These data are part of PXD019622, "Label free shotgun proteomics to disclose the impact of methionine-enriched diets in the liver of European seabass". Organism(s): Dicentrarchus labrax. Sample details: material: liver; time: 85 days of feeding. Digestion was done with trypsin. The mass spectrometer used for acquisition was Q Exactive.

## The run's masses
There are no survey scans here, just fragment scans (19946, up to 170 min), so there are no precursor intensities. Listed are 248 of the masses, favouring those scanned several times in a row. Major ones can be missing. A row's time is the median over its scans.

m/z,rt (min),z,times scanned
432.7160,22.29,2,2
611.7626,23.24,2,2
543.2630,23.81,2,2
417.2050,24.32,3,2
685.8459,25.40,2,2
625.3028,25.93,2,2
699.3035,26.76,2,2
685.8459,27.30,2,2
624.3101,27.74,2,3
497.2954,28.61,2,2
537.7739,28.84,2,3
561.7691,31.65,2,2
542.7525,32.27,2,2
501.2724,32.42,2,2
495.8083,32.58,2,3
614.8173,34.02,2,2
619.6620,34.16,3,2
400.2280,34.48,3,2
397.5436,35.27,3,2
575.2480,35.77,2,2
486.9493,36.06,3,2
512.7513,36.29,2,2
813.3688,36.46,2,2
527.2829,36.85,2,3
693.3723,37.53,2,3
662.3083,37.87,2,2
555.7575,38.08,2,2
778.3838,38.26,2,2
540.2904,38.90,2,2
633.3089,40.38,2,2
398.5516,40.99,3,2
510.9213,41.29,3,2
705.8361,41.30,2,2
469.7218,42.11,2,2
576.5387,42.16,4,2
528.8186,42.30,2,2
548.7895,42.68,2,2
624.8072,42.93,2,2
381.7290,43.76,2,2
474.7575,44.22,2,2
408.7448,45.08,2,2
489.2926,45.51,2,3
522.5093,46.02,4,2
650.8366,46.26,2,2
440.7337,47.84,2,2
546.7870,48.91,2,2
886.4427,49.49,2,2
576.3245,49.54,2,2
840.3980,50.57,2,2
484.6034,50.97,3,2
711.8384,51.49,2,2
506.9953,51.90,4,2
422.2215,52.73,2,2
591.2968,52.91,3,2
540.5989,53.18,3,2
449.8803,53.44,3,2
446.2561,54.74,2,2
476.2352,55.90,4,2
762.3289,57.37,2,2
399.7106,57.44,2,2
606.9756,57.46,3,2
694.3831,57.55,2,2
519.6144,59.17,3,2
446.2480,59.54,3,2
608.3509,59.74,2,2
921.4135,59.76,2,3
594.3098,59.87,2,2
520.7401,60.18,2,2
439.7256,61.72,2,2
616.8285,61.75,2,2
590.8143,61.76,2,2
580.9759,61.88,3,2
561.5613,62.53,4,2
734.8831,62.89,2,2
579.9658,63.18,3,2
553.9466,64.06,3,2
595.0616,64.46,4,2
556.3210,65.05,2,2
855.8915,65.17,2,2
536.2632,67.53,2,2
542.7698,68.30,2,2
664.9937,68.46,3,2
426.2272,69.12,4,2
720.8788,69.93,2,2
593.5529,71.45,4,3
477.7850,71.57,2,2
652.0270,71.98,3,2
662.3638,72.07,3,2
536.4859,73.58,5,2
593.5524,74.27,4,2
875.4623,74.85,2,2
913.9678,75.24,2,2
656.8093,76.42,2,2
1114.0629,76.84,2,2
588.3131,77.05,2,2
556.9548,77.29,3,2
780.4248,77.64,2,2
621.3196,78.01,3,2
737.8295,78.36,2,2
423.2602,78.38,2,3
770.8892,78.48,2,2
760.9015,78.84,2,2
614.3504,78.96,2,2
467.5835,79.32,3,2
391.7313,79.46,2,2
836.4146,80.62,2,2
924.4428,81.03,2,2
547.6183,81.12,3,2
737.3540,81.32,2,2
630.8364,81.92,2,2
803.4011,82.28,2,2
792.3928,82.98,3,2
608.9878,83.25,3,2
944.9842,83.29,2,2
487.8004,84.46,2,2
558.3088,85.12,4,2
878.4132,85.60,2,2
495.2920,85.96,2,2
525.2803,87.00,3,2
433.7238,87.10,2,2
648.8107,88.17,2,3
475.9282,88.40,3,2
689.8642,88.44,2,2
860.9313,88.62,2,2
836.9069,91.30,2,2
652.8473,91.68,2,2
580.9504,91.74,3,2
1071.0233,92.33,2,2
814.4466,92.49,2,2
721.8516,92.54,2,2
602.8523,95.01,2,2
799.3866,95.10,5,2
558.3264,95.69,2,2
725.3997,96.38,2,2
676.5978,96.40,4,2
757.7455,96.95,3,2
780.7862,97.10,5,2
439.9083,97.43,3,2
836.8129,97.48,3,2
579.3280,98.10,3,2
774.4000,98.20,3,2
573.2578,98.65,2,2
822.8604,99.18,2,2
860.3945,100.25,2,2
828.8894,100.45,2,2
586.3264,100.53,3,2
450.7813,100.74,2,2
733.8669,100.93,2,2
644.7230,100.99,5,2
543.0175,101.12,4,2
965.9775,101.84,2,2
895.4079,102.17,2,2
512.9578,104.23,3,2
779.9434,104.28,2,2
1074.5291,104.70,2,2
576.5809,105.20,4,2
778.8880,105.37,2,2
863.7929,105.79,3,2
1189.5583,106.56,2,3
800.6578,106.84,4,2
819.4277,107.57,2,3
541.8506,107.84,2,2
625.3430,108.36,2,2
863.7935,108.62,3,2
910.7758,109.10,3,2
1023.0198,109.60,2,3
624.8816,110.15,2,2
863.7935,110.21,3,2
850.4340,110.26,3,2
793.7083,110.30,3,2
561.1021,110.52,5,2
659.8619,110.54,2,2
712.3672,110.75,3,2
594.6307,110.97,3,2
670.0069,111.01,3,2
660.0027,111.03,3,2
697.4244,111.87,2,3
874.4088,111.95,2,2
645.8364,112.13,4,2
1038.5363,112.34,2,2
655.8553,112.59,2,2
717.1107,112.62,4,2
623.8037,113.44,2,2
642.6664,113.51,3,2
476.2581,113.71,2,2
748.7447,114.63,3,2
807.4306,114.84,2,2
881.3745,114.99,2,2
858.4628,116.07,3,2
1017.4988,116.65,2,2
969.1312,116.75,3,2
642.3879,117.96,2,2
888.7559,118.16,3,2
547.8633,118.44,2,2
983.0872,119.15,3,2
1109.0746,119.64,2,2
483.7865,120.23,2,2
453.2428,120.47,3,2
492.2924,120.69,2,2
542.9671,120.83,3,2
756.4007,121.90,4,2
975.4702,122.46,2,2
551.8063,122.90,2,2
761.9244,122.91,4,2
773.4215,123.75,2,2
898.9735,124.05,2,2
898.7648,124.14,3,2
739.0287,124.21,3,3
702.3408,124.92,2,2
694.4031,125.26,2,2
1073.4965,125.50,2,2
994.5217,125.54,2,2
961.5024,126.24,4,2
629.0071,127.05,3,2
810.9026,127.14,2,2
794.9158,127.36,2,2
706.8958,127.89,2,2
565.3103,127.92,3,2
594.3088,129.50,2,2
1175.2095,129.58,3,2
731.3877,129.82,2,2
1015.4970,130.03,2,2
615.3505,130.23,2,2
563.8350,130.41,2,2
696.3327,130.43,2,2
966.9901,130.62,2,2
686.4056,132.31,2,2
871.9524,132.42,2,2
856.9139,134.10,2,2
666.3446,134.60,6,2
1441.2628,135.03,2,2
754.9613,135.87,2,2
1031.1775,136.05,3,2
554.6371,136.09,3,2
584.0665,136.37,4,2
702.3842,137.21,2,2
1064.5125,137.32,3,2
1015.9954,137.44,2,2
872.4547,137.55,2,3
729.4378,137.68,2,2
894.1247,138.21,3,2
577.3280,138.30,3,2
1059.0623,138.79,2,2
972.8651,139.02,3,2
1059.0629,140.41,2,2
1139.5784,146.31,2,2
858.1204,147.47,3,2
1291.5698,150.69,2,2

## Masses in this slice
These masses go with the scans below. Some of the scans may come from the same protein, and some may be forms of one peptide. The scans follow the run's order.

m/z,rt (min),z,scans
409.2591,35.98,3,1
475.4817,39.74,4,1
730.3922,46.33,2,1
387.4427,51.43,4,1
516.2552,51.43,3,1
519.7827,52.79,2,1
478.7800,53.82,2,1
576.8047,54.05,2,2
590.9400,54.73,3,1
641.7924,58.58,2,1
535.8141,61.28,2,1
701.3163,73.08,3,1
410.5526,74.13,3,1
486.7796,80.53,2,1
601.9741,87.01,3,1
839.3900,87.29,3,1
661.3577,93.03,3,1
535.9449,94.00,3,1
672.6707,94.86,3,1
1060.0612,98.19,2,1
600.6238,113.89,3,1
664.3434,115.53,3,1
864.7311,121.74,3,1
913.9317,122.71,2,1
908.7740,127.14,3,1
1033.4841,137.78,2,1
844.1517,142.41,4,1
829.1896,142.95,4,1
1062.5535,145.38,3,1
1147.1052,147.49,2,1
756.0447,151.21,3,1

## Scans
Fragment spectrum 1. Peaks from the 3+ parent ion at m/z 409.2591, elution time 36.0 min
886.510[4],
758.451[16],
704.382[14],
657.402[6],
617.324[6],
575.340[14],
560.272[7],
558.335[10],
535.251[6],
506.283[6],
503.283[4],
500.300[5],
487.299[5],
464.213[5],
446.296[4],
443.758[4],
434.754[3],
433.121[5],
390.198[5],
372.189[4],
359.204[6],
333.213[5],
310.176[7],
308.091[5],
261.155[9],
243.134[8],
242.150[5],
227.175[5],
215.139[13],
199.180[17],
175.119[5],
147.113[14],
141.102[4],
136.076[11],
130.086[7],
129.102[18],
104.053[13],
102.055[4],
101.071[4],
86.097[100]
Ion assignments: 175.119 y1; 359.204 y3; 487.299 y4; 558.335 y5; 657.402 y6; 758.451 y7; 886.510 y8; 443.758 y8^2; 500.300 y9^2; 227.175 b2; 434.754 y8-H2O^2; 199.180 a2; 242.150 LQ internal; 86.097 L/I immonium; 101.071 Q immonium
Potential peptides:
1) ILLQTVAKPSR, probability 0.99
Source protein: Ferritin (zgc:56095, A0A8P4GIV7)

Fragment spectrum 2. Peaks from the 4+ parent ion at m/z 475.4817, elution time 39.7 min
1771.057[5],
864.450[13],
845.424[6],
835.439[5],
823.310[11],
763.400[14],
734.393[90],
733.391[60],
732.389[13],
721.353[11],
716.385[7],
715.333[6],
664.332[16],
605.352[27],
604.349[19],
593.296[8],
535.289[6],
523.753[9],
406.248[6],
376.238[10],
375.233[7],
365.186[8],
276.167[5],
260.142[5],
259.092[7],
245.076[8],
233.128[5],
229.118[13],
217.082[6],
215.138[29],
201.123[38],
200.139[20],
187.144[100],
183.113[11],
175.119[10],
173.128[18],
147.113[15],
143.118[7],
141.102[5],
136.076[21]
Ion assignments: 147.113 y1; 406.248 y3; 535.289 y4; 664.332 y5; 763.400 y6; 864.450 y7; 229.118 b2; 201.123 a2; 136.076 Y immonium
Potential peptides:
1) IDEDKDGYVTVEEMKK, probability 0.90
Source protein: Calumenin b (calub, A0A8C4IGT2)

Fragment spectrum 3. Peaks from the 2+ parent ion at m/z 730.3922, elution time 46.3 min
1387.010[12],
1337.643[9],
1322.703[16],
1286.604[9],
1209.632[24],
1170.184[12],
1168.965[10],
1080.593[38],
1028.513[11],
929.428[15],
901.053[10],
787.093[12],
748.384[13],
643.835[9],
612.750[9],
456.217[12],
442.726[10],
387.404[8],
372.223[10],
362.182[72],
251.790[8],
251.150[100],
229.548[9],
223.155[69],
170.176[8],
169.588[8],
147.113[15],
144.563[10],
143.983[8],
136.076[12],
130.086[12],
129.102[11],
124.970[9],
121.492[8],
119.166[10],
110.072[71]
Ion assignments: 147.113 y1; 1080.593 y10; 1209.632 y11; 1322.703 y12; 251.150 b2; 929.428 b8; 1028.513 b9; 129.102 y1-H2O; 130.086 y1-NH3; 362.182 b3-H2O; 456.217 b8-H2O^2; 223.155 a2; 110.072 H immonium; 136.076 Y immonium
Potential peptides:
1) HLEPSTTYVVSVK, probability 0.99
Source protein: Putative IL-4 receptor (LOC127352297, A0A8C4IMX8)

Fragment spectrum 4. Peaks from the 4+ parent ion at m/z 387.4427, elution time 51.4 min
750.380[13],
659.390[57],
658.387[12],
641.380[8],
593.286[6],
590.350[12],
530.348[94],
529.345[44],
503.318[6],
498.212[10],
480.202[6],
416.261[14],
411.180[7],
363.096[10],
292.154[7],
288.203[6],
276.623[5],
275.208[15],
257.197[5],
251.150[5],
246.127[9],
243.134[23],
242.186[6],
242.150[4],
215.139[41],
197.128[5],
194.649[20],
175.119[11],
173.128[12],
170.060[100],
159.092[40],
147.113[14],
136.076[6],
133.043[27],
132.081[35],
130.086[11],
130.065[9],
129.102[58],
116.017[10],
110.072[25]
Ion assignments: 147.113 y1; 275.208 y2; 194.649 y3^2; 503.318 y4; 590.350 y5; 750.380 y6; 129.102 y1-H2O; 130.086 y1-NH3; 257.197 y2-H2O; 110.072 H immonium; 133.043 C(cam) immonium; 159.092 W immonium
Potential peptides:
1) WC[Carbamidomethyl]LHSIC[Carbamidomethyl]SDLKK, probability 0.99
Source protein: Group XIIB secretory phospholipase A2-like protein (PLA2G12B, A0A172EAM2)

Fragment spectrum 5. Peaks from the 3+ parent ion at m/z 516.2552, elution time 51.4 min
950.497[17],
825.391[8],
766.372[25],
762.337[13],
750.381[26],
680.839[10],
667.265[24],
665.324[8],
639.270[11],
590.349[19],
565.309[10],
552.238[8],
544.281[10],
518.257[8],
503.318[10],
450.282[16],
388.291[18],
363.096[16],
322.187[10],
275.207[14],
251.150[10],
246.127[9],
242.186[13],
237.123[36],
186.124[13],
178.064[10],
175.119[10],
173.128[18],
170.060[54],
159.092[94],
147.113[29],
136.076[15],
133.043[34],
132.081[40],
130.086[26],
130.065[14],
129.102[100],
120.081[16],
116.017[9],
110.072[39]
Same neutral mass as scan 4, at another charge and at about the same time. Shared peaks include scan 4's y1, y2, y4, y5 and y6.
Ion assignments: 147.113 y1; 275.207 y2; 388.291 y3; 503.318 y4; 590.349 y5; 750.381 y6; 950.497 y8; 544.281 y9^2; 680.839 y11^2; 129.102 y1-H2O; 130.086 y1-NH3; 363.096 C[Carbamidomethyl]SD internal; 110.072 H immonium; 133.043 C(cam) immonium; 159.092 W immonium
Potential peptides:
1) WC[Carbamidomethyl]LHSIC[Carbamidomethyl]SDLKK, probability 0.99
Source protein: Group XIIB secretory phospholipase A2-like protein (PLA2G12B, A0A172EAM2)

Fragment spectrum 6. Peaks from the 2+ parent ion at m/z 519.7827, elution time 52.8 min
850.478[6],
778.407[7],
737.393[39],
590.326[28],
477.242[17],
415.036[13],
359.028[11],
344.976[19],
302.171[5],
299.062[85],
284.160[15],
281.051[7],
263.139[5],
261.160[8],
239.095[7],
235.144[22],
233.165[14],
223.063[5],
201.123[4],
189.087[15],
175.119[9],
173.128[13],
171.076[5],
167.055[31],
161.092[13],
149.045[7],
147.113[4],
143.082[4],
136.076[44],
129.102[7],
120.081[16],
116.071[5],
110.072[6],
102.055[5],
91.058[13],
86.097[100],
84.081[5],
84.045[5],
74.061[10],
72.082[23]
Ion assignments: 175.119 y1; 477.242 y4; 590.326 y5; 737.393 y6; 850.478 y7; 189.087 b2; 302.171 b3; 171.076 b2-H2O; 284.160 b3-H2O; 74.061 a1; 161.092 a2; 173.128 SI-CO internal; 201.123 SI internal; 233.165 IF-CO internal; 261.160 IF internal; 86.097 L/I immonium; 120.081 F immonium
Potential peptides:
1) TSIFINTSR, probability 0.99
Source protein: Glyoxylate reductase/hydroxypyruvate reductase (grhprb, A0A8C4IWT2)

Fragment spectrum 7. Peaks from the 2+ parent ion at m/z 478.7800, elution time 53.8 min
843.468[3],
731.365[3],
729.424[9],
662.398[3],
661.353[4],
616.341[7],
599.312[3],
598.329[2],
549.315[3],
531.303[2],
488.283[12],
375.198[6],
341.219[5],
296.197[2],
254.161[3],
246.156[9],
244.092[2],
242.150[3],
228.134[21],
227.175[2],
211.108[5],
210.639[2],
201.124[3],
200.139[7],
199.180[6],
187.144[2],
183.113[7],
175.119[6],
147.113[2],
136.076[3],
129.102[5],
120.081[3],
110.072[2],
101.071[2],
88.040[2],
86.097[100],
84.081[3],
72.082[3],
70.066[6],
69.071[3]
Ion assignments: 175.119 y1; 246.156 y2; 375.198 y3; 488.283 y4; 616.341 y5; 729.424 y6; 843.468 y7; 228.134 b2; 341.219 b3; 598.329 y5-H2O; 599.312 y5-NH3; 211.108 b2-NH3; 200.139 a2; 242.150 LQ internal; 86.097 L/I immonium; 101.071 Q immonium
Potential peptides:
1) INLQIEAR, probability 0.99
Source protein: Desmocollin 1 (dsc2l, A0A8P4KHM2)

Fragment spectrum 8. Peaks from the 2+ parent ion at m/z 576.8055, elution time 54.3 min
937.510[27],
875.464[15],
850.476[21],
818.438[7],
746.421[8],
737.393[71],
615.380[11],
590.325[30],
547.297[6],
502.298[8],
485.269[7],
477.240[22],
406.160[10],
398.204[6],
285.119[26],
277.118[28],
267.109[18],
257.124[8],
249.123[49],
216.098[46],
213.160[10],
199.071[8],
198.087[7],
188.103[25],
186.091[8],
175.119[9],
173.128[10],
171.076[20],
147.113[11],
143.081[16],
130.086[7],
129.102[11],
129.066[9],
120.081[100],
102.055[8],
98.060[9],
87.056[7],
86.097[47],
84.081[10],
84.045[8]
Against scan 6, this peptide measures about 114.05 Da heavier. Shared peaks include that scan's y1, y4, y5, y6 and y7.
Ion assignments: 175.119 y1; 477.240 y4; 590.325 y5; 737.393 y6; 850.476 y7; 937.510 y8; 216.098 b2; 198.087 b2-H2O; 199.071 b2-NH3; 285.119 b3-H2O; 398.204 b4-H2O; 87.056 a1; 188.103 a2; 86.097 L/I immonium; 120.081 F immonium
Potential peptides:
1) NTSIFINTSR, probability 0.99
Source protein: Glyoxylate reductase/hydroxypyruvate reductase (grhprb, A0A8C4IWT2)

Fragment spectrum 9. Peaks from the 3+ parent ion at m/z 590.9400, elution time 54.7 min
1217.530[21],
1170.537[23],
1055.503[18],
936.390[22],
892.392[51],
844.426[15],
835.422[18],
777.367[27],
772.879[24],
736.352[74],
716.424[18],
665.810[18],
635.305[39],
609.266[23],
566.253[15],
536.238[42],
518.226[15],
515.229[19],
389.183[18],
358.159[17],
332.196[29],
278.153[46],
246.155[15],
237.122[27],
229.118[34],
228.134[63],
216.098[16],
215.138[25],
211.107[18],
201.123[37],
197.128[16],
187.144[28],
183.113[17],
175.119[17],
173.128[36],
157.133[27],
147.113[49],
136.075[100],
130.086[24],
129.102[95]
Against scan 2, this peptide measures about 128.10 Da lighter. The peaks in common include scan 2's b2 and y1. Shifted by that mass: that scan's y3 to 278.153 (y2 here), y5 to 536.238 (y4 here), y6 to 635.305 (y5 here), y7 to 736.352 (y6 here).
Ion assignments: 147.113 y1; 278.153 y2; 536.238 y4; 635.305 y5; 736.352 y6; 835.422 y7; 1055.503 y9; 1170.537 y10; 229.118 b2; 358.159 b3; 936.390 b8; 129.102 y1-H2O; 130.086 y1-NH3; 389.183 y3-H2O; 518.226 y4-H2O; 211.107 b2-H2O; 201.123 a2; 136.075 Y immonium
Potential peptides:
1) IDEDKDGYVTVEEMK, probability 0.99
Source protein: Calumenin b (calub, A0A8C4IGT2)

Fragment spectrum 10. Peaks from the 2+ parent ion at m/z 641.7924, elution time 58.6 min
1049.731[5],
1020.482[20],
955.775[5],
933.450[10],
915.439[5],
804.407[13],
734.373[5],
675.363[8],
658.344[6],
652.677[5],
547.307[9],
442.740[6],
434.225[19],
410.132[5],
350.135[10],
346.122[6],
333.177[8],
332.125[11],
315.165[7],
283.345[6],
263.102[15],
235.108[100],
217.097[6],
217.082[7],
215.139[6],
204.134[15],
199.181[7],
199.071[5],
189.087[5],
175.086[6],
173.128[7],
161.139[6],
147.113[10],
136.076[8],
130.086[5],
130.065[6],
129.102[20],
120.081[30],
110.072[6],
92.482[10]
Ion assignments: 147.113 y1; 204.134 y2; 333.177 y3; 434.225 y4; 547.307 y5; 675.363 y6; 804.407 y7; 933.450 y8; 1020.482 y9; 263.102 b2; 350.135 b3; 129.102 y1-H2O; 130.086 y1-NH3; 315.165 y3-H2O; 658.344 y6-NH3; 915.439 y8-H2O; 332.125 b3-H2O; 235.108 a2; 189.087 SE-CO internal; 199.071 SE-H2O internal; 215.139 LT internal; 217.082 SE internal; 346.122 SEE internal; 120.081 F immonium
Potential peptides:
1) DFSEEQLTEGK, probability 0.99
Source protein: Transgelin (LOC127364138, A0A8C4NZ18)

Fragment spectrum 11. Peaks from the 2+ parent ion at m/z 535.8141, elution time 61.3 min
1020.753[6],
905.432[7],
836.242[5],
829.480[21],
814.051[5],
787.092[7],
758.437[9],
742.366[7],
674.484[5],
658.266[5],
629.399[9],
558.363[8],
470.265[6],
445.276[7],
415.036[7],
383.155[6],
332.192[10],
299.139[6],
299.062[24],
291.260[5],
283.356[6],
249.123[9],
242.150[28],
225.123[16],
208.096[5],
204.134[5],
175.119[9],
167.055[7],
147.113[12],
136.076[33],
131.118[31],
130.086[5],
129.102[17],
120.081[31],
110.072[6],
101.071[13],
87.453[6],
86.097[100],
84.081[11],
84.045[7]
Ion assignments: 147.113 y1; 204.134 y2; 332.192 y3; 445.276 y4; 558.363 y5; 629.399 y6; 758.437 y7; 829.480 y8; 242.150 b2; 129.102 y1-H2O; 130.086 y1-NH3; 470.265 y9-H2O^2; 225.123 b2-NH3; 84.045 E-H2O immonium; 84.081 K-NH3 immonium; 86.097 L/I immonium; 101.071 Q immonium
Potential peptides:
1) LQAEALLQGK, probability 0.99
Source protein: Phosphatidylinositol 3-kinase regulatory subunit alpha (pik3r1, A0A8C4GI27)

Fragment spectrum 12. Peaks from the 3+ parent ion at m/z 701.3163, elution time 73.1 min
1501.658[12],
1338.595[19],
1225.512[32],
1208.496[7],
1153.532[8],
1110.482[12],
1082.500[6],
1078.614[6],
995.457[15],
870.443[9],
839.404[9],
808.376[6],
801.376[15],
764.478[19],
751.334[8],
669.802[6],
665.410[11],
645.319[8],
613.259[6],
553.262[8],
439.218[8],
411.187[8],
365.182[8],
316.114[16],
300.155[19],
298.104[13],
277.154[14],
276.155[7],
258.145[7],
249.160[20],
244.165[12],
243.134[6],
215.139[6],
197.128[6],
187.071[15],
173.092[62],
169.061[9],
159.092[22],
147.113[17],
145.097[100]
Ion assignments: 147.113 y1; 276.155 y2; 439.218 y3; 553.262 y4; 801.376 y6; 995.457 y8; 1110.482 y9; 1225.512 y10; 613.259 y10^2; 1338.595 y11; 669.802 y11^2; 1501.658 y12; 751.334 y12^2; 173.092 b2; 258.145 y2-H2O; 145.097 a2; 169.061 EG-H2O internal; 187.071 EG internal; 215.139 EL-CO internal; 243.134 EL internal; 249.160 LY-CO internal; 277.154 LY internal; 298.104 EGE-H2O internal; 300.155 GEL internal; 316.114 EGE internal
Potential peptides:
1) TAEGELYIDDGHTFNYEK, probability 0.99
Source protein: Neutral alpha-glucosidase AB (ganabb, A0A8P4GE01)
Likely co-fragmented peptide: RIPVQAVWAGWGHASENPK [z=3] - 244.165 y2; 645.319 y6; 665.410 b6; 764.478 b7; 839.404 y8; 1078.614 b10; 1082.500 y10; 1153.532 y11

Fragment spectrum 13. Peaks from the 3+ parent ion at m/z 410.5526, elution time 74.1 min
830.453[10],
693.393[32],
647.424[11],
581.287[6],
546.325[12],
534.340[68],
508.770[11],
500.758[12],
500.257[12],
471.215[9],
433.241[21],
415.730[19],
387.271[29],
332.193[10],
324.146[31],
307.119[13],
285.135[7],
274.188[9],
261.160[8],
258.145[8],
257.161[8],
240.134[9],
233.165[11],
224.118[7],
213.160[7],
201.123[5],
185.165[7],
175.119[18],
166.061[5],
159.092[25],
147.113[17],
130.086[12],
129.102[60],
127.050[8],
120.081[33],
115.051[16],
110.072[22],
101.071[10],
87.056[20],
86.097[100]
Ion assignments: 147.113 y1; 332.193 y3; 433.241 y4; 546.325 y5; 693.393 y6; 830.453 y7; 415.730 y7^2; 508.770 y8^2; 115.051 b2; 129.102 y1-H2O; 130.086 y1-NH3; 257.161 y2-H2O; 258.145 y2-NH3; 500.257 y8-NH3^2; 87.056 a2; 233.165 FL-CO internal; 261.160 FL internal; 285.135 HF internal; 324.146 WH internal; 471.215 WHF internal; 86.097 L/I immonium; 101.071 Q immonium; 110.072 H immonium; 120.081 F immonium; 159.092 W immonium; 500.758 y8-NH3^2 M+1
Potential peptides:
1) GGVWHFLTGQK, probability 0.99
Source protein: RPE-retinal G protein-coupled receptor (A0A8C4I909)

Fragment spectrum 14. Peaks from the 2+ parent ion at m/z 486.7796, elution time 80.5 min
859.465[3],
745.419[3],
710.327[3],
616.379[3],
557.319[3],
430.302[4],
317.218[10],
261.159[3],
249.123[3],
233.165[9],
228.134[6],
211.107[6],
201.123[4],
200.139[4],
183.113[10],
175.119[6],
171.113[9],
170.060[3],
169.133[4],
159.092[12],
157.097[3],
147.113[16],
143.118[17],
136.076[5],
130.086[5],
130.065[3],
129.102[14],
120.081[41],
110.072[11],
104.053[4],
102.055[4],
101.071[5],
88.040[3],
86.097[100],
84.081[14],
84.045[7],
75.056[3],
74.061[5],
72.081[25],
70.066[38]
Ion assignments: 147.113 y1; 317.218 y3; 430.302 y4; 616.379 y5; 745.419 y6; 859.465 y7; 228.134 b2; 129.102 y1-H2O; 130.086 y1-NH3; 211.107 b2-NH3; 200.139 a2; 84.045 E-H2O immonium; 84.081 K-NH3 immonium; 86.097 L/I immonium; 102.055 E immonium; 159.092 W immonium
Potential peptides:
1) LNEWLGIK, probability 0.75
2) LNEWLGLK, probability 0.10
3) INEWLGIK, probability 0.10
Source protein: Phosphatidylinositol 3-kinase regulatory subunit alpha (pik3r1, A0A8C4GI27)

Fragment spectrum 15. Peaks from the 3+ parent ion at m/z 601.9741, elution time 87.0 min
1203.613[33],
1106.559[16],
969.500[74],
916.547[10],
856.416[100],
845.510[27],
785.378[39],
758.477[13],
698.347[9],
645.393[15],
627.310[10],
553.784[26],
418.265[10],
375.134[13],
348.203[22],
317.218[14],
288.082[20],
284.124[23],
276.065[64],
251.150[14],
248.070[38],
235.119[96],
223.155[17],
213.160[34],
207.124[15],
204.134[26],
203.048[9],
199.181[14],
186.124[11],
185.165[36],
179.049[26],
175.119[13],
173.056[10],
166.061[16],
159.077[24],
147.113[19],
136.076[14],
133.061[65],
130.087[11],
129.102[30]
Ion assignments: 175.119 y1; 627.310 y5; 785.378 y7; 856.416 y8; 969.500 y9; 1203.613 y11; 276.065 b2; 375.134 b3; 1106.559 b10; 553.784 b10^2; 248.070 a2; 159.077 AS internal; 185.165 VI-CO internal; 207.124 PH-CO internal; 213.160 VI internal; 223.155 HI-CO internal; 235.119 PH internal; 251.150 HI internal; 348.203 LPH internal; 136.076 Y immonium
Potential peptides:
1) N[Deamidated]C[Carbamidomethyl]VILPHIASASYTTR, probability 0.99
Source protein: Glyoxylate reductase/hydroxypyruvate reductase (grhprb, A0A8C4IWT2)

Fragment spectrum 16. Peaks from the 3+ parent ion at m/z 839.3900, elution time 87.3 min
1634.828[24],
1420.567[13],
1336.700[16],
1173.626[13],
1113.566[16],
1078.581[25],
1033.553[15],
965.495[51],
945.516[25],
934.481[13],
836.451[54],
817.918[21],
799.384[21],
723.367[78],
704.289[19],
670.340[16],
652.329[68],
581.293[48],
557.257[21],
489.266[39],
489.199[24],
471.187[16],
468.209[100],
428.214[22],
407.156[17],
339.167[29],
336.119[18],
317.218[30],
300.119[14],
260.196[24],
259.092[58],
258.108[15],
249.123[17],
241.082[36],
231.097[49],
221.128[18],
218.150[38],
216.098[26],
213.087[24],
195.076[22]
Ion assignments: 218.150 y2; 317.218 y3; 489.266 y5; 652.329 y6; 723.367 y7; 836.451 y8; 965.495 y9; 1078.581 y10; 1634.828 y15; 817.918 y15^2; 259.092 b2; 241.082 b2-H2O; 489.199 b4-H2O; 704.289 b6-H2O; 1420.567 b12-H2O; 231.097 a2; 216.098 TN internal; 221.128 FT-CO internal; 249.123 FT internal; 300.119 PSD internal; 336.119 YGD internal; 407.156 AYGD internal; 428.214 PSDK internal; 557.257 PSDKE internal; 670.340 PSDKEI internal
Potential peptides:
1) EEFTNTC[Carbamidomethyl]PSDKEIEIAYGDVAK, probability 0.90
Source protein: Chloride intracellular channel protein (clic4, A0A8C4DGH1)

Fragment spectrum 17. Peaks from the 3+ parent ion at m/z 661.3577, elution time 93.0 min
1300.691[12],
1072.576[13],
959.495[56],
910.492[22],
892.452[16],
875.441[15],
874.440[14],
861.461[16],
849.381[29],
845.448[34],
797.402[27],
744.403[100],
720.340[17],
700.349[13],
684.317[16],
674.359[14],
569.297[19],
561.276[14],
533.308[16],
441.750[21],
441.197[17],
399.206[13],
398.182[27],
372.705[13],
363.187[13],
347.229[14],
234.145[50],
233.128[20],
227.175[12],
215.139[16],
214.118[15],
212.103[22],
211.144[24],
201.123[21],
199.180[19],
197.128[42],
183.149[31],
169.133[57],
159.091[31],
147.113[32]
Ion assignments: 147.113 y1; 234.145 y2; 347.229 y3; 533.308 y4; 744.403 y6; 372.705 y6^2; 845.448 y7; 959.495 y8; 1072.576 y9; 1300.691 y11; 211.144 b2; 797.402 b7; 399.206 b7^2; 910.492 b8; 183.149 a2; 169.133 PV-CO internal; 197.128 PV internal; 199.180 LI-CO internal; 201.123 IS internal; 212.103 PN internal; 227.175 LI internal; 398.182 PNW internal; 441.197 PVED internal; 684.317 PVEDKD internal; 159.091 W immonium
Potential peptides:
1) IPVEDKDLINTPNWISK, probability 0.99
Source protein: Desmocollin 1 (dsc2l, A0A8P4KHM2)

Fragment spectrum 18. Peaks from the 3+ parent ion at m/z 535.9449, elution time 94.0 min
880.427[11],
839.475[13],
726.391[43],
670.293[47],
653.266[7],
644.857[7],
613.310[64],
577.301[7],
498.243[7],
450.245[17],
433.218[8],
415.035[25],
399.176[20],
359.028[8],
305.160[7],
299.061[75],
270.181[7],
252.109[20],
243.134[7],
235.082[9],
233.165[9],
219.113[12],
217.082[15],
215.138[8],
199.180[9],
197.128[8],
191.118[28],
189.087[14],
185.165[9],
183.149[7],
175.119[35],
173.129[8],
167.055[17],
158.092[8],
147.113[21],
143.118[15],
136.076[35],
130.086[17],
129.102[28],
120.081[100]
Ion assignments: 175.119 y1; 450.245 y3; 613.310 y4; 726.391 y5; 839.475 y6; 252.109 b2; 399.176 b3; 498.243 b4; 670.293 b6; 880.427 b8; 158.092 y1-NH3; 305.160 y2-NH3; 433.218 y3-NH3; 235.082 b2-NH3; 653.266 b6-NH3; 120.081 F immonium; 136.076 Y immonium
Potential peptides:
1) NHFVDGPLLYQFR, probability 0.99
Source protein: DEP domain containing MTOR-interacting protein (deptor, A0A8C4DYU7)

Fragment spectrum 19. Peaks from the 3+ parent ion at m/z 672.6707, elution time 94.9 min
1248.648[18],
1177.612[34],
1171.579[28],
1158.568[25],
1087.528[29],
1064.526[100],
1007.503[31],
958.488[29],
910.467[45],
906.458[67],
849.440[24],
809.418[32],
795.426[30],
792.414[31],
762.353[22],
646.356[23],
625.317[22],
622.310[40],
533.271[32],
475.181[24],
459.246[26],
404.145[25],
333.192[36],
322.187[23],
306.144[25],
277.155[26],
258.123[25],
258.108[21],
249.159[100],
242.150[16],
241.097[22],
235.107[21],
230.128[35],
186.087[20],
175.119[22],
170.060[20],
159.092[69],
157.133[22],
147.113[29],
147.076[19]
Ion assignments: 175.119 y1; 322.187 y2; 459.246 y3; 230.128 y3^2; 622.310 y4; 792.414 y6; 849.440 y7; 906.458 y8; 1007.503 y9; 1064.526 y10; 1177.612 y11; 1248.648 y12; 277.155 b2; 249.159 a2; 235.107 YA internal; 242.150 LQ internal; 258.108 QE internal; 306.144 YAA internal
Potential peptides:
1) YLQEYAALGTGGGIYHFR, probability 0.99
Source protein: GDP-mannose pyrophosphorylase Aa (gmppaa, A0A8C4I1U1)
Likely co-fragmented peptide: WAEYGLTFTEK [z=2] - 147.113 y1; 258.123 b2; 625.317 y5; 795.426 y7; 958.488 y8; 1087.528 y9; 1158.568 y10

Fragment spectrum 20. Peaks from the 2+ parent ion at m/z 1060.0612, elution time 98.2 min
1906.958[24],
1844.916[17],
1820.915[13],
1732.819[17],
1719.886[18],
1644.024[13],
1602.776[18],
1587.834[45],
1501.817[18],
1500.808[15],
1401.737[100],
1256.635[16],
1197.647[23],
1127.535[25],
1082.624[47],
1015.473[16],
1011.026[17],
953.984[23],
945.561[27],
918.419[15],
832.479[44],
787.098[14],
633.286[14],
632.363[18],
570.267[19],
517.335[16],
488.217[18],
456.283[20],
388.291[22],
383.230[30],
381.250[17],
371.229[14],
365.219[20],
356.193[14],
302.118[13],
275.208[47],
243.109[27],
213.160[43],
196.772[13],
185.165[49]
Ion assignments: 275.208 y2; 388.291 y3; 517.335 y4; 632.363 y5; 832.479 y7; 945.561 y8; 1082.624 y9; 1197.647 y10; 1401.737 y12; 1500.808 y13; 1587.834 y14; 1906.958 y17; 953.984 y17^2; 213.160 b2; 1602.776 b15; 1844.916 b17; 383.230 b4-H2O; 185.165 a2; 371.229 ELK internal; 1501.817 y13 M+1
Potential peptides:
1) VLSTMSVGFDHLSLDELKK, probability 0.99
Source protein: Glyoxylate reductase/hydroxypyruvate reductase (grhprb, A0A8C4IWT2)

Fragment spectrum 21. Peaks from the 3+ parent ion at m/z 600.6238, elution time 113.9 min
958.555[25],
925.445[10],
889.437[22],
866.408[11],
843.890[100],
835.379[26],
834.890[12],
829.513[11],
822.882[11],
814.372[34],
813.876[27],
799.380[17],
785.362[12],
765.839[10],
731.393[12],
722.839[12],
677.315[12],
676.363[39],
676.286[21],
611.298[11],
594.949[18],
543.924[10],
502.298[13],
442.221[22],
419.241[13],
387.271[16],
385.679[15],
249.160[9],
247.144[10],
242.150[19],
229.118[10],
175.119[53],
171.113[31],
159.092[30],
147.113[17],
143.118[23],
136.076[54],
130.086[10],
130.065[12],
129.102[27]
Ion assignments: no ion series assigned
Potential peptides: unidentified

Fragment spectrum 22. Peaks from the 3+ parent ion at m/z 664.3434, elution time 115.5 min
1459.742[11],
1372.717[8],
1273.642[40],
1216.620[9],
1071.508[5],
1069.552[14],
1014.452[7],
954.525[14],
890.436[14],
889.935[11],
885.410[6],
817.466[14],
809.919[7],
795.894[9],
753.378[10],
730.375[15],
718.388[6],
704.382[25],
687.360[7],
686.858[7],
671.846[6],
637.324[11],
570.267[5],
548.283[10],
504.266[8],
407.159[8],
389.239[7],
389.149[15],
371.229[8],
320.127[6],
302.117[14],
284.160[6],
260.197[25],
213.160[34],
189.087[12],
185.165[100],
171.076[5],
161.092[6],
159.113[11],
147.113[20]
Relative to scan 20, this peptide measures about 128.10 Da lighter. The peaks in common include scan 20's b2. Shifted by that mass: scan 20's y2 to 147.113 (y1 here), y3 to 260.197 (y2 here), y4 to 389.239 (y3 here), y5 to 504.266 (y4 here), y7 to 704.382 (y6 here).
Ion assignments: 147.113 y1; 260.197 y2; 389.239 y3; 504.266 y4; 704.382 y6; 817.466 y7; 954.525 y8; 1069.552 y9; 1216.620 y10; 1273.642 y11; 637.324 y11^2; 1372.717 y12; 686.858 y12^2; 1459.742 y13; 730.375 y13^2; 795.894 y14^2; 889.935 y16^2; 213.160 b2; 371.229 y3-H2O; 687.360 y6-NH3; 185.165 a2; 161.092 ST-CO internal; 171.076 ST-H2O internal; 189.087 ST internal; 302.117 STM-H2O internal; 320.127 STM internal; 407.159 STMS internal; 890.436 y16^2 M+1
Potential peptides:
1) VLSTMSVGFDHLSLDELK, probability 0.99
Source protein: Glyoxylate reductase/hydroxypyruvate reductase (grhprb, A0A8C4IWT2)

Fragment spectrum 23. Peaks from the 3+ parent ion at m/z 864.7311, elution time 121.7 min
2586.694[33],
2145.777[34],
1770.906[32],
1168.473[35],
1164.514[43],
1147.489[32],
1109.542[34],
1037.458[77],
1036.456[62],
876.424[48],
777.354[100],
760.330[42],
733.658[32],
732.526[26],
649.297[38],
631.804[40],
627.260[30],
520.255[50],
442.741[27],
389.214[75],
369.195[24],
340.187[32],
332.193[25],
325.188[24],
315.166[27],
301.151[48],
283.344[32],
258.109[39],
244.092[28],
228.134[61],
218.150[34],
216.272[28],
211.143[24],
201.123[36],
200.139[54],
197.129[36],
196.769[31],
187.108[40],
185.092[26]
Ion assignments: 218.150 y2; 332.193 y3; 389.214 y4; 520.255 y5; 649.297 y6; 777.354 y7; 876.424 y8; 1036.456 y9; 1164.514 y10; 187.108 b2; 301.151 b3; 200.139 y2-H2O; 201.123 y2-NH3; 315.166 y3-NH3; 760.330 y7-NH3; 1147.489 y10-NH3; 228.134 NL internal; 244.092 DQ internal; 258.109 QE internal; 1037.458 y9 M+1
Potential peptides:
1) SVNLDQWTQEQVQC[Carbamidomethyl]VQEMGNAK, probability 0.99
Source protein: Arf-GAP domain-containing protein (smap2, A0A8P4G8A5)

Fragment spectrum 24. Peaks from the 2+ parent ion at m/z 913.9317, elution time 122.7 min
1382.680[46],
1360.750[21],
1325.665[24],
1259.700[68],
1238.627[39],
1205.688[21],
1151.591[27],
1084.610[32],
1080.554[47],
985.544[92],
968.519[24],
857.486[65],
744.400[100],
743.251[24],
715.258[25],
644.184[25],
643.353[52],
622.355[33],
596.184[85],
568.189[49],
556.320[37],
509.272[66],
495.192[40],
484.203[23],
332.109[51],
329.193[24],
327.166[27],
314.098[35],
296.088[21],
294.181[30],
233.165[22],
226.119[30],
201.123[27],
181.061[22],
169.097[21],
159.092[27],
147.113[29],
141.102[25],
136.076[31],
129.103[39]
Ion assignments: 147.113 y1; 294.181 y2; 509.272 y4; 622.355 y5; 1080.554 y9; 1151.591 y10; 1238.627 y11; 1325.665 y12; 1382.680 y13; 332.109 b3; 129.103 y1-H2O; 314.098 b3-H2O; 484.203 b5-H2O
Potential peptides:
1) ESDLGSSATDELLSQFK, probability 0.90
Source protein: Chromodomain helicase DNA binding protein 2 (chd2, A0A8C4ERQ8)

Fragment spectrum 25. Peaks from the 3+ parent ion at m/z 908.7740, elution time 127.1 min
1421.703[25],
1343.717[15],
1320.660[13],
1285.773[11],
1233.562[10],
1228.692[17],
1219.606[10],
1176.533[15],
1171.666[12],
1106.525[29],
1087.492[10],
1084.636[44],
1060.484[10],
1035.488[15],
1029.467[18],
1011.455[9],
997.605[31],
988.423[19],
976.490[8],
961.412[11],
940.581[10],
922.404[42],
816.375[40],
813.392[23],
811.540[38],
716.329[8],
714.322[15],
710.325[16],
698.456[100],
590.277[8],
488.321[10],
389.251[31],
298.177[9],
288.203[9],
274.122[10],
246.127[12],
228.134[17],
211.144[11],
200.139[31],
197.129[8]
Ion assignments: no ion series assigned
Potential peptides: unknown
Part of the spectrum fits: LPSVTTIAIPDGYEWR [z=2] - 211.144 b2; 298.177 b3; 710.325 y5; 922.404 y7; 1035.488 y8; 1106.525 y9; 1219.606 y10; 1320.660 y11; 1421.703 y12

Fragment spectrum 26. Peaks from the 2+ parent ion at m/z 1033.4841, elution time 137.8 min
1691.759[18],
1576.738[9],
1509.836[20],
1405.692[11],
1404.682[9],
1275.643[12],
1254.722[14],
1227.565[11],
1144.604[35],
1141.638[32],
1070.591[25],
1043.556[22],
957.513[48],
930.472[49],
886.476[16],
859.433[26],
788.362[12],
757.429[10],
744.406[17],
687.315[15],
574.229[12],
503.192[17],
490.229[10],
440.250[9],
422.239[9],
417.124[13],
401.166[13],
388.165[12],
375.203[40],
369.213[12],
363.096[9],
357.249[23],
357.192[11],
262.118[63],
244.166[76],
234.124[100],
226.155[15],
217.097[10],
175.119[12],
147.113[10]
Ion assignments: 147.113 y1; 244.166 y2; 357.249 y3; 744.406 y6; 859.433 y7; 930.472 y8; 1043.556 y9; 1144.604 y10; 1275.643 y11; 1404.682 y12; 1576.738 y14; 1691.759 y15; 262.118 b2; 375.203 b3; 490.229 b4; 226.155 y2-H2O; 357.192 b3-H2O; 234.124 a2; 388.165 C[Carbamidomethyl]NL internal; 401.166 LDGD internal; 417.124 DGDE internal; 503.192 DC[Carbamidomethyl]NL internal; 1405.692 y12 M+1
Potential peptides:
1) NFLDGDEMTLADC[Carbamidomethyl]NLLPK, probability 0.99
Source protein: Chloride intracellular channel protein (clic4, A0A8C4DGH1)

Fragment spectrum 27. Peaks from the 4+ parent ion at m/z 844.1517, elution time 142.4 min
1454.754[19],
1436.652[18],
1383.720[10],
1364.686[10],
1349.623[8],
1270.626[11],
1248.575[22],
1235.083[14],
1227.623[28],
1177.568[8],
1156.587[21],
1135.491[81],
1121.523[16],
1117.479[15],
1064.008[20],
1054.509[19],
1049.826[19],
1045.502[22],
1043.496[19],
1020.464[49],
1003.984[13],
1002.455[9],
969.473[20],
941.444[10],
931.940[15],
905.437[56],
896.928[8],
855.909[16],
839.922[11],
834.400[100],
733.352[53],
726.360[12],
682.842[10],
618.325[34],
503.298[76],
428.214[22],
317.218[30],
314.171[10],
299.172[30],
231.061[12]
Ion assignments: 317.218 y3; 503.298 y4; 618.325 y5; 733.352 y6; 834.400 y7; 905.437 y8; 1020.464 y9; 1135.491 y10; 1248.575 y11; 1349.623 y12; 1436.652 y13; 299.172 b3; 428.214 b4; 1270.626 b11; 1383.720 b12; 1454.754 b13; 839.922 b15^2; 969.473 b17^2; 1177.568 b21^2; 1235.083 b22^2; 1002.455 y9-H2O; 1117.479 y10-H2O; 896.928 b16-NH3^2; 1003.984 b18-H2O^2; 1054.509 b19-H2O^2; 231.061 DD internal; 314.171 LAE internal
Potential peptides:
1) NLAEILSDREEIAHSMQSTLDDATDDWGIK, probability 0.99
Source protein: a variant or close relative of Stomatin (EPB72)-like 3b (stoml3b, A0A8C4H4Y3)

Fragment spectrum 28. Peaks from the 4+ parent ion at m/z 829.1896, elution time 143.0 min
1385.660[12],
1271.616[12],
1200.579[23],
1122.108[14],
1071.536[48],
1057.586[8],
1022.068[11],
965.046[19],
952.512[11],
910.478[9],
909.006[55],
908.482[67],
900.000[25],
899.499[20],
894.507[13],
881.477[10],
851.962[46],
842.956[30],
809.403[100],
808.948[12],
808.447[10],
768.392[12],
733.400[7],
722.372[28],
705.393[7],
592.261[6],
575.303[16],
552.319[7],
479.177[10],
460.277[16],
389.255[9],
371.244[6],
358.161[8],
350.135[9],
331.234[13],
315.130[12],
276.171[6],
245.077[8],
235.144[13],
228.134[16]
Ion assignments: 331.234 y3; 460.277 y4; 575.303 y5; 722.372 y6; 809.403 y7; 1071.536 y9; 1200.579 y10; 1271.616 y11; 1385.660 y12; 276.171 b2; 389.255 b3; 552.319 b4; 768.392 b6; 881.477 b7; 952.512 b8; 808.447 b14^2; 851.962 b15^2; 965.046 b17^2; 1022.068 b18^2; 1057.586 b19^2; 705.393 b19^3; 1122.108 b20^2; 371.244 b3-H2O; 842.956 b15-H2O^2; 899.499 b16-H2O^2; 228.134 IN internal; 245.077 DE internal; 315.130 NAE internal; 350.135 SFD internal; 358.161 DEL internal; 479.177 SFDE internal; 808.948 b14^2 M+1; 900.000 b16-H2O^2 M+1
Potential peptides:
1) KFIYTDIAPRPELASIINAEYVSFDELAK, probability 0.99
Source protein: Glyoxylate reductase/hydroxypyruvate reductase (grhprb, A0A8C4IWT2)

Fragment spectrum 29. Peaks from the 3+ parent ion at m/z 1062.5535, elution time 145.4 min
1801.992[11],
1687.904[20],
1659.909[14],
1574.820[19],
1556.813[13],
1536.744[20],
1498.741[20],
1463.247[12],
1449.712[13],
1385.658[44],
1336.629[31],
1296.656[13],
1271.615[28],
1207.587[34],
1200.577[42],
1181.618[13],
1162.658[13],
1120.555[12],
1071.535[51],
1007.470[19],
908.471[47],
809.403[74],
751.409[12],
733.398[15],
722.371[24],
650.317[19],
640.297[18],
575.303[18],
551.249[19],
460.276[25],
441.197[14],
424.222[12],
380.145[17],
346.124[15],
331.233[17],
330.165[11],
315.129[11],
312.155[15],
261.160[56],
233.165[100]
Relative to scan 28, this peptide measures about 128.09 Da lighter. The peaks in common include that scan's y4, y5, y6, y7, y9, y10, y11 and y12. Moved by the same mass: that scan's b3 to 261.160 (b2 here), b4 to 424.222 (b3 here), b6 to 640.297 (b5 here).
Ion assignments: 331.233 y3; 460.276 y4; 575.303 y5; 722.371 y6; 809.403 y7; 908.471 y8; 1071.535 y9; 1200.577 y10; 1271.615 y11; 1385.658 y12; 1498.741 y13; 1181.618 y21^2; 1463.247 y26^2; 261.160 b2; 424.222 b3; 640.297 b5; 1574.820 b14; 1687.904 b15; 1556.813 b14-H2O; 233.165 a2; 1659.909 a15; 312.155 TDI-H2O internal; 315.129 NAE internal; 330.165 TDI internal; 380.145 YTD internal
Potential peptides:
1) FIYTDIAPRPELASIINAEYVSFDELAK, probability 0.99
Source protein: Glyoxylate reductase/hydroxypyruvate reductase (grhprb, A0A8C4IWT2)

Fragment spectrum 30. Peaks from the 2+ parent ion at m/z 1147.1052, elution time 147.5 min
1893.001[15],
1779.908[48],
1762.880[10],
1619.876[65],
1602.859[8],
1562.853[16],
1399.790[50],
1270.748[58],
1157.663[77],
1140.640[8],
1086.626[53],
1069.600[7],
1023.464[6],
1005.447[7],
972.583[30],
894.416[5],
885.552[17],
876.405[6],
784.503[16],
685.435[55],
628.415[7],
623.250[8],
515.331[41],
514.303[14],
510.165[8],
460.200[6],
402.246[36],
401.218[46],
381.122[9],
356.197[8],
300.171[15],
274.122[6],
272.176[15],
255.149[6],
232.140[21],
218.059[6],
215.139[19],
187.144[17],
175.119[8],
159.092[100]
Ion assignments: 175.119 y1; 232.140 y2; 402.246 y4; 515.331 y5; 628.415 y6; 685.435 y7; 784.503 y8; 885.552 y9; 972.583 y10; 1086.626 y11; 1157.663 y12; 1270.748 y13; 1399.790 y14; 1562.853 y15; 1619.876 y16; 1779.908 y17; 1893.001 y18; 215.139 b2; 401.218 b3; 514.303 b4; 894.416 b7; 1023.464 b8; 1069.600 y11-NH3; 1140.640 y12-NH3; 1602.859 y16-NH3; 1762.880 y17-NH3; 876.405 b7-H2O; 1005.447 b8-H2O; 187.144 a2; 218.059 C[Carbamidomethyl]G internal; 272.176 LW-CO internal; 274.122 LC[Carbamidomethyl] internal; 300.171 LW internal; 381.122 C[Carbamidomethyl]GY internal; 460.200 WLC[Carbamidomethyl] internal; 510.165 C[Carbamidomethyl]GYE internal; 159.092 W immonium
Potential peptides:
1) TLWLC[Carbamidomethyl]GYELANSTVGILGLGR, probability 0.99
Source protein: Glyoxylate reductase/hydroxypyruvate reductase (grhprb, A0A8C4IWT2)

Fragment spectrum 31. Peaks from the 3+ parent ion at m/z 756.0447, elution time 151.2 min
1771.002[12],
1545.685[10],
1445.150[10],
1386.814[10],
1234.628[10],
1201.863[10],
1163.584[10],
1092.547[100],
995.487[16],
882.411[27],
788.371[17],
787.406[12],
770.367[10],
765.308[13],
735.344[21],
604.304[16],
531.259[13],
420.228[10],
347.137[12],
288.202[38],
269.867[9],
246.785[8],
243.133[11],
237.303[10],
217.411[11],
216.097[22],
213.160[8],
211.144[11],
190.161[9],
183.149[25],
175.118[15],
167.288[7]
Ion assignments: 175.118 y1; 288.202 y2; 604.304 y5; 735.344 y6; 882.411 y7; 995.487 y8; 1092.547 y9; 1163.584 y10; 1234.628 y11; 216.097 b2; 347.137 b3; 531.259 b5; 788.371 b7; 770.367 b7-H2O; 183.149 PL-CO internal; 211.144 PL internal
Potential peptides:
1) SQMALWAIMAAPLFMSNDLR, probability 0.99
Source protein: Alpha-galactosidase (LOC127367896, A0A8C4EKG7)

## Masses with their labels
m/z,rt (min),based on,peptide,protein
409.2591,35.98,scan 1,ILLQTVAKPSR,Ferritin (A0A8P4GIV7)
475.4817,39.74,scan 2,IDEDKDGYVTVEEMKK,calub
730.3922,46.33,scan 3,HLEPSTTYVVSVK,Putative IL-4 receptor (A0A8C4IMX8)
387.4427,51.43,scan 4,WC[Carbamidomethyl]LHSIC[Carbamidomethyl]SDLKK,PLA2G12B
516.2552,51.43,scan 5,WC[Carbamidomethyl]LHSIC[Carbamidomethyl]SDLKK,PLA2G12B
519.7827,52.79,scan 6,TSIFINTSR,grhprb
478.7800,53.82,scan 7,INLQIEAR,dsc2l
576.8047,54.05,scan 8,NTSIFINTSR,grhprb
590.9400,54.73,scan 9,IDEDKDGYVTVEEMK,calub
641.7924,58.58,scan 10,DFSEEQLTEGK,Transgelin (A0A8C4NZ18)
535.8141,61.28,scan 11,LQAEALLQGK,pik3r1
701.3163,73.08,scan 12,TAEGELYIDDGHTFNYEK,ganabb
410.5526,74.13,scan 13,GGVWHFLTGQK,RPE-retinal G protein-coupled receptor (A0A8C4I909)
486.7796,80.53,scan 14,LNEWLGIK (I or L uncertain),pik3r1
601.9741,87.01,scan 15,N[Deamidated]C[Carbamidomethyl]VILPHIASASYTTR,grhprb
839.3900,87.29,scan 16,EEFTNTC[Carbamidomethyl]PSDKEIEIAYGDVAK,clic4
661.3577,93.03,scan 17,IPVEDKDLINTPNWISK,dsc2l
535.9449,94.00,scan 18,NHFVDGPLLYQFR,deptor
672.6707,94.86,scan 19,YLQEYAALGTGGGIYHFR,gmppaa
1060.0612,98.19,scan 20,VLSTMSVGFDHLSLDELKK,grhprb
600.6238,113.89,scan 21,unknown,-
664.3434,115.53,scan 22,VLSTMSVGFDHLSLDELK,grhprb
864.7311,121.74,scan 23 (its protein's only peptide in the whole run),SVNLDQWTQEQVQC[Carbamidomethyl]VQEMGNAK,smap2 (rests on one peptide)
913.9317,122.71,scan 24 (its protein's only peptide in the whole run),ESDLGSSATDELLSQFK,chd2 (rests on one peptide)
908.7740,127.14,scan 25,unknown,-
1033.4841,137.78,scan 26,NFLDGDEMTLADC[Carbamidomethyl]NLLPK,clic4
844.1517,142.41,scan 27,NLAEILSDREEIAHSMQSTLDDATDDWGIK,a variant or close relative of stoml3b
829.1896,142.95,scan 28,KFIYTDIAPRPELASIINAEYVSFDELAK,grhprb
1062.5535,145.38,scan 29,FIYTDIAPRPELASIINAEYVSFDELAK,grhprb
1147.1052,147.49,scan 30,TLWLC[Carbamidomethyl]GYELANSTVGILGLGR,grhprb
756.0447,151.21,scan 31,SQMALWAIMAAPLFMSNDLR,Alpha-galactosidase (A0A8C4EKG7)

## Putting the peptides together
- Scans 2 and 9: 2 peptides of Calumenin b (calub, A0A8C4IGT2). These scans cover residues 80-95 of its 315 residues.
- Scans 6, 8, 15, 20, 22, 28, 29 and 30: 8 peptides of Glyoxylate reductase/hydroxypyruvate reductase (grhprb, A0A8C4IWT2). These scans cover residues 108-126, 174-194, 210-238, 267-276 and 318-333 of its 359 residues.
- Scans 7 and 17: 2 peptides of Desmocollin 1 (dsc2l, A0A8P4KHM2). These scans cover residues 360-376 and 415-422 of its 896 residues.
- Scans 11 and 14: 2 peptides of Phosphatidylinositol 3-kinase regulatory subunit alpha (pik3r1, A0A8C4GI27). These scans cover residues 596-603 and 636-645 of its 728 residues.
- Scans 16 and 26: 2 peptides of Chloride intracellular channel protein (clic4, A0A8C4DGH1). These scans cover residues 176-193 and 227-248 of its 252 residues.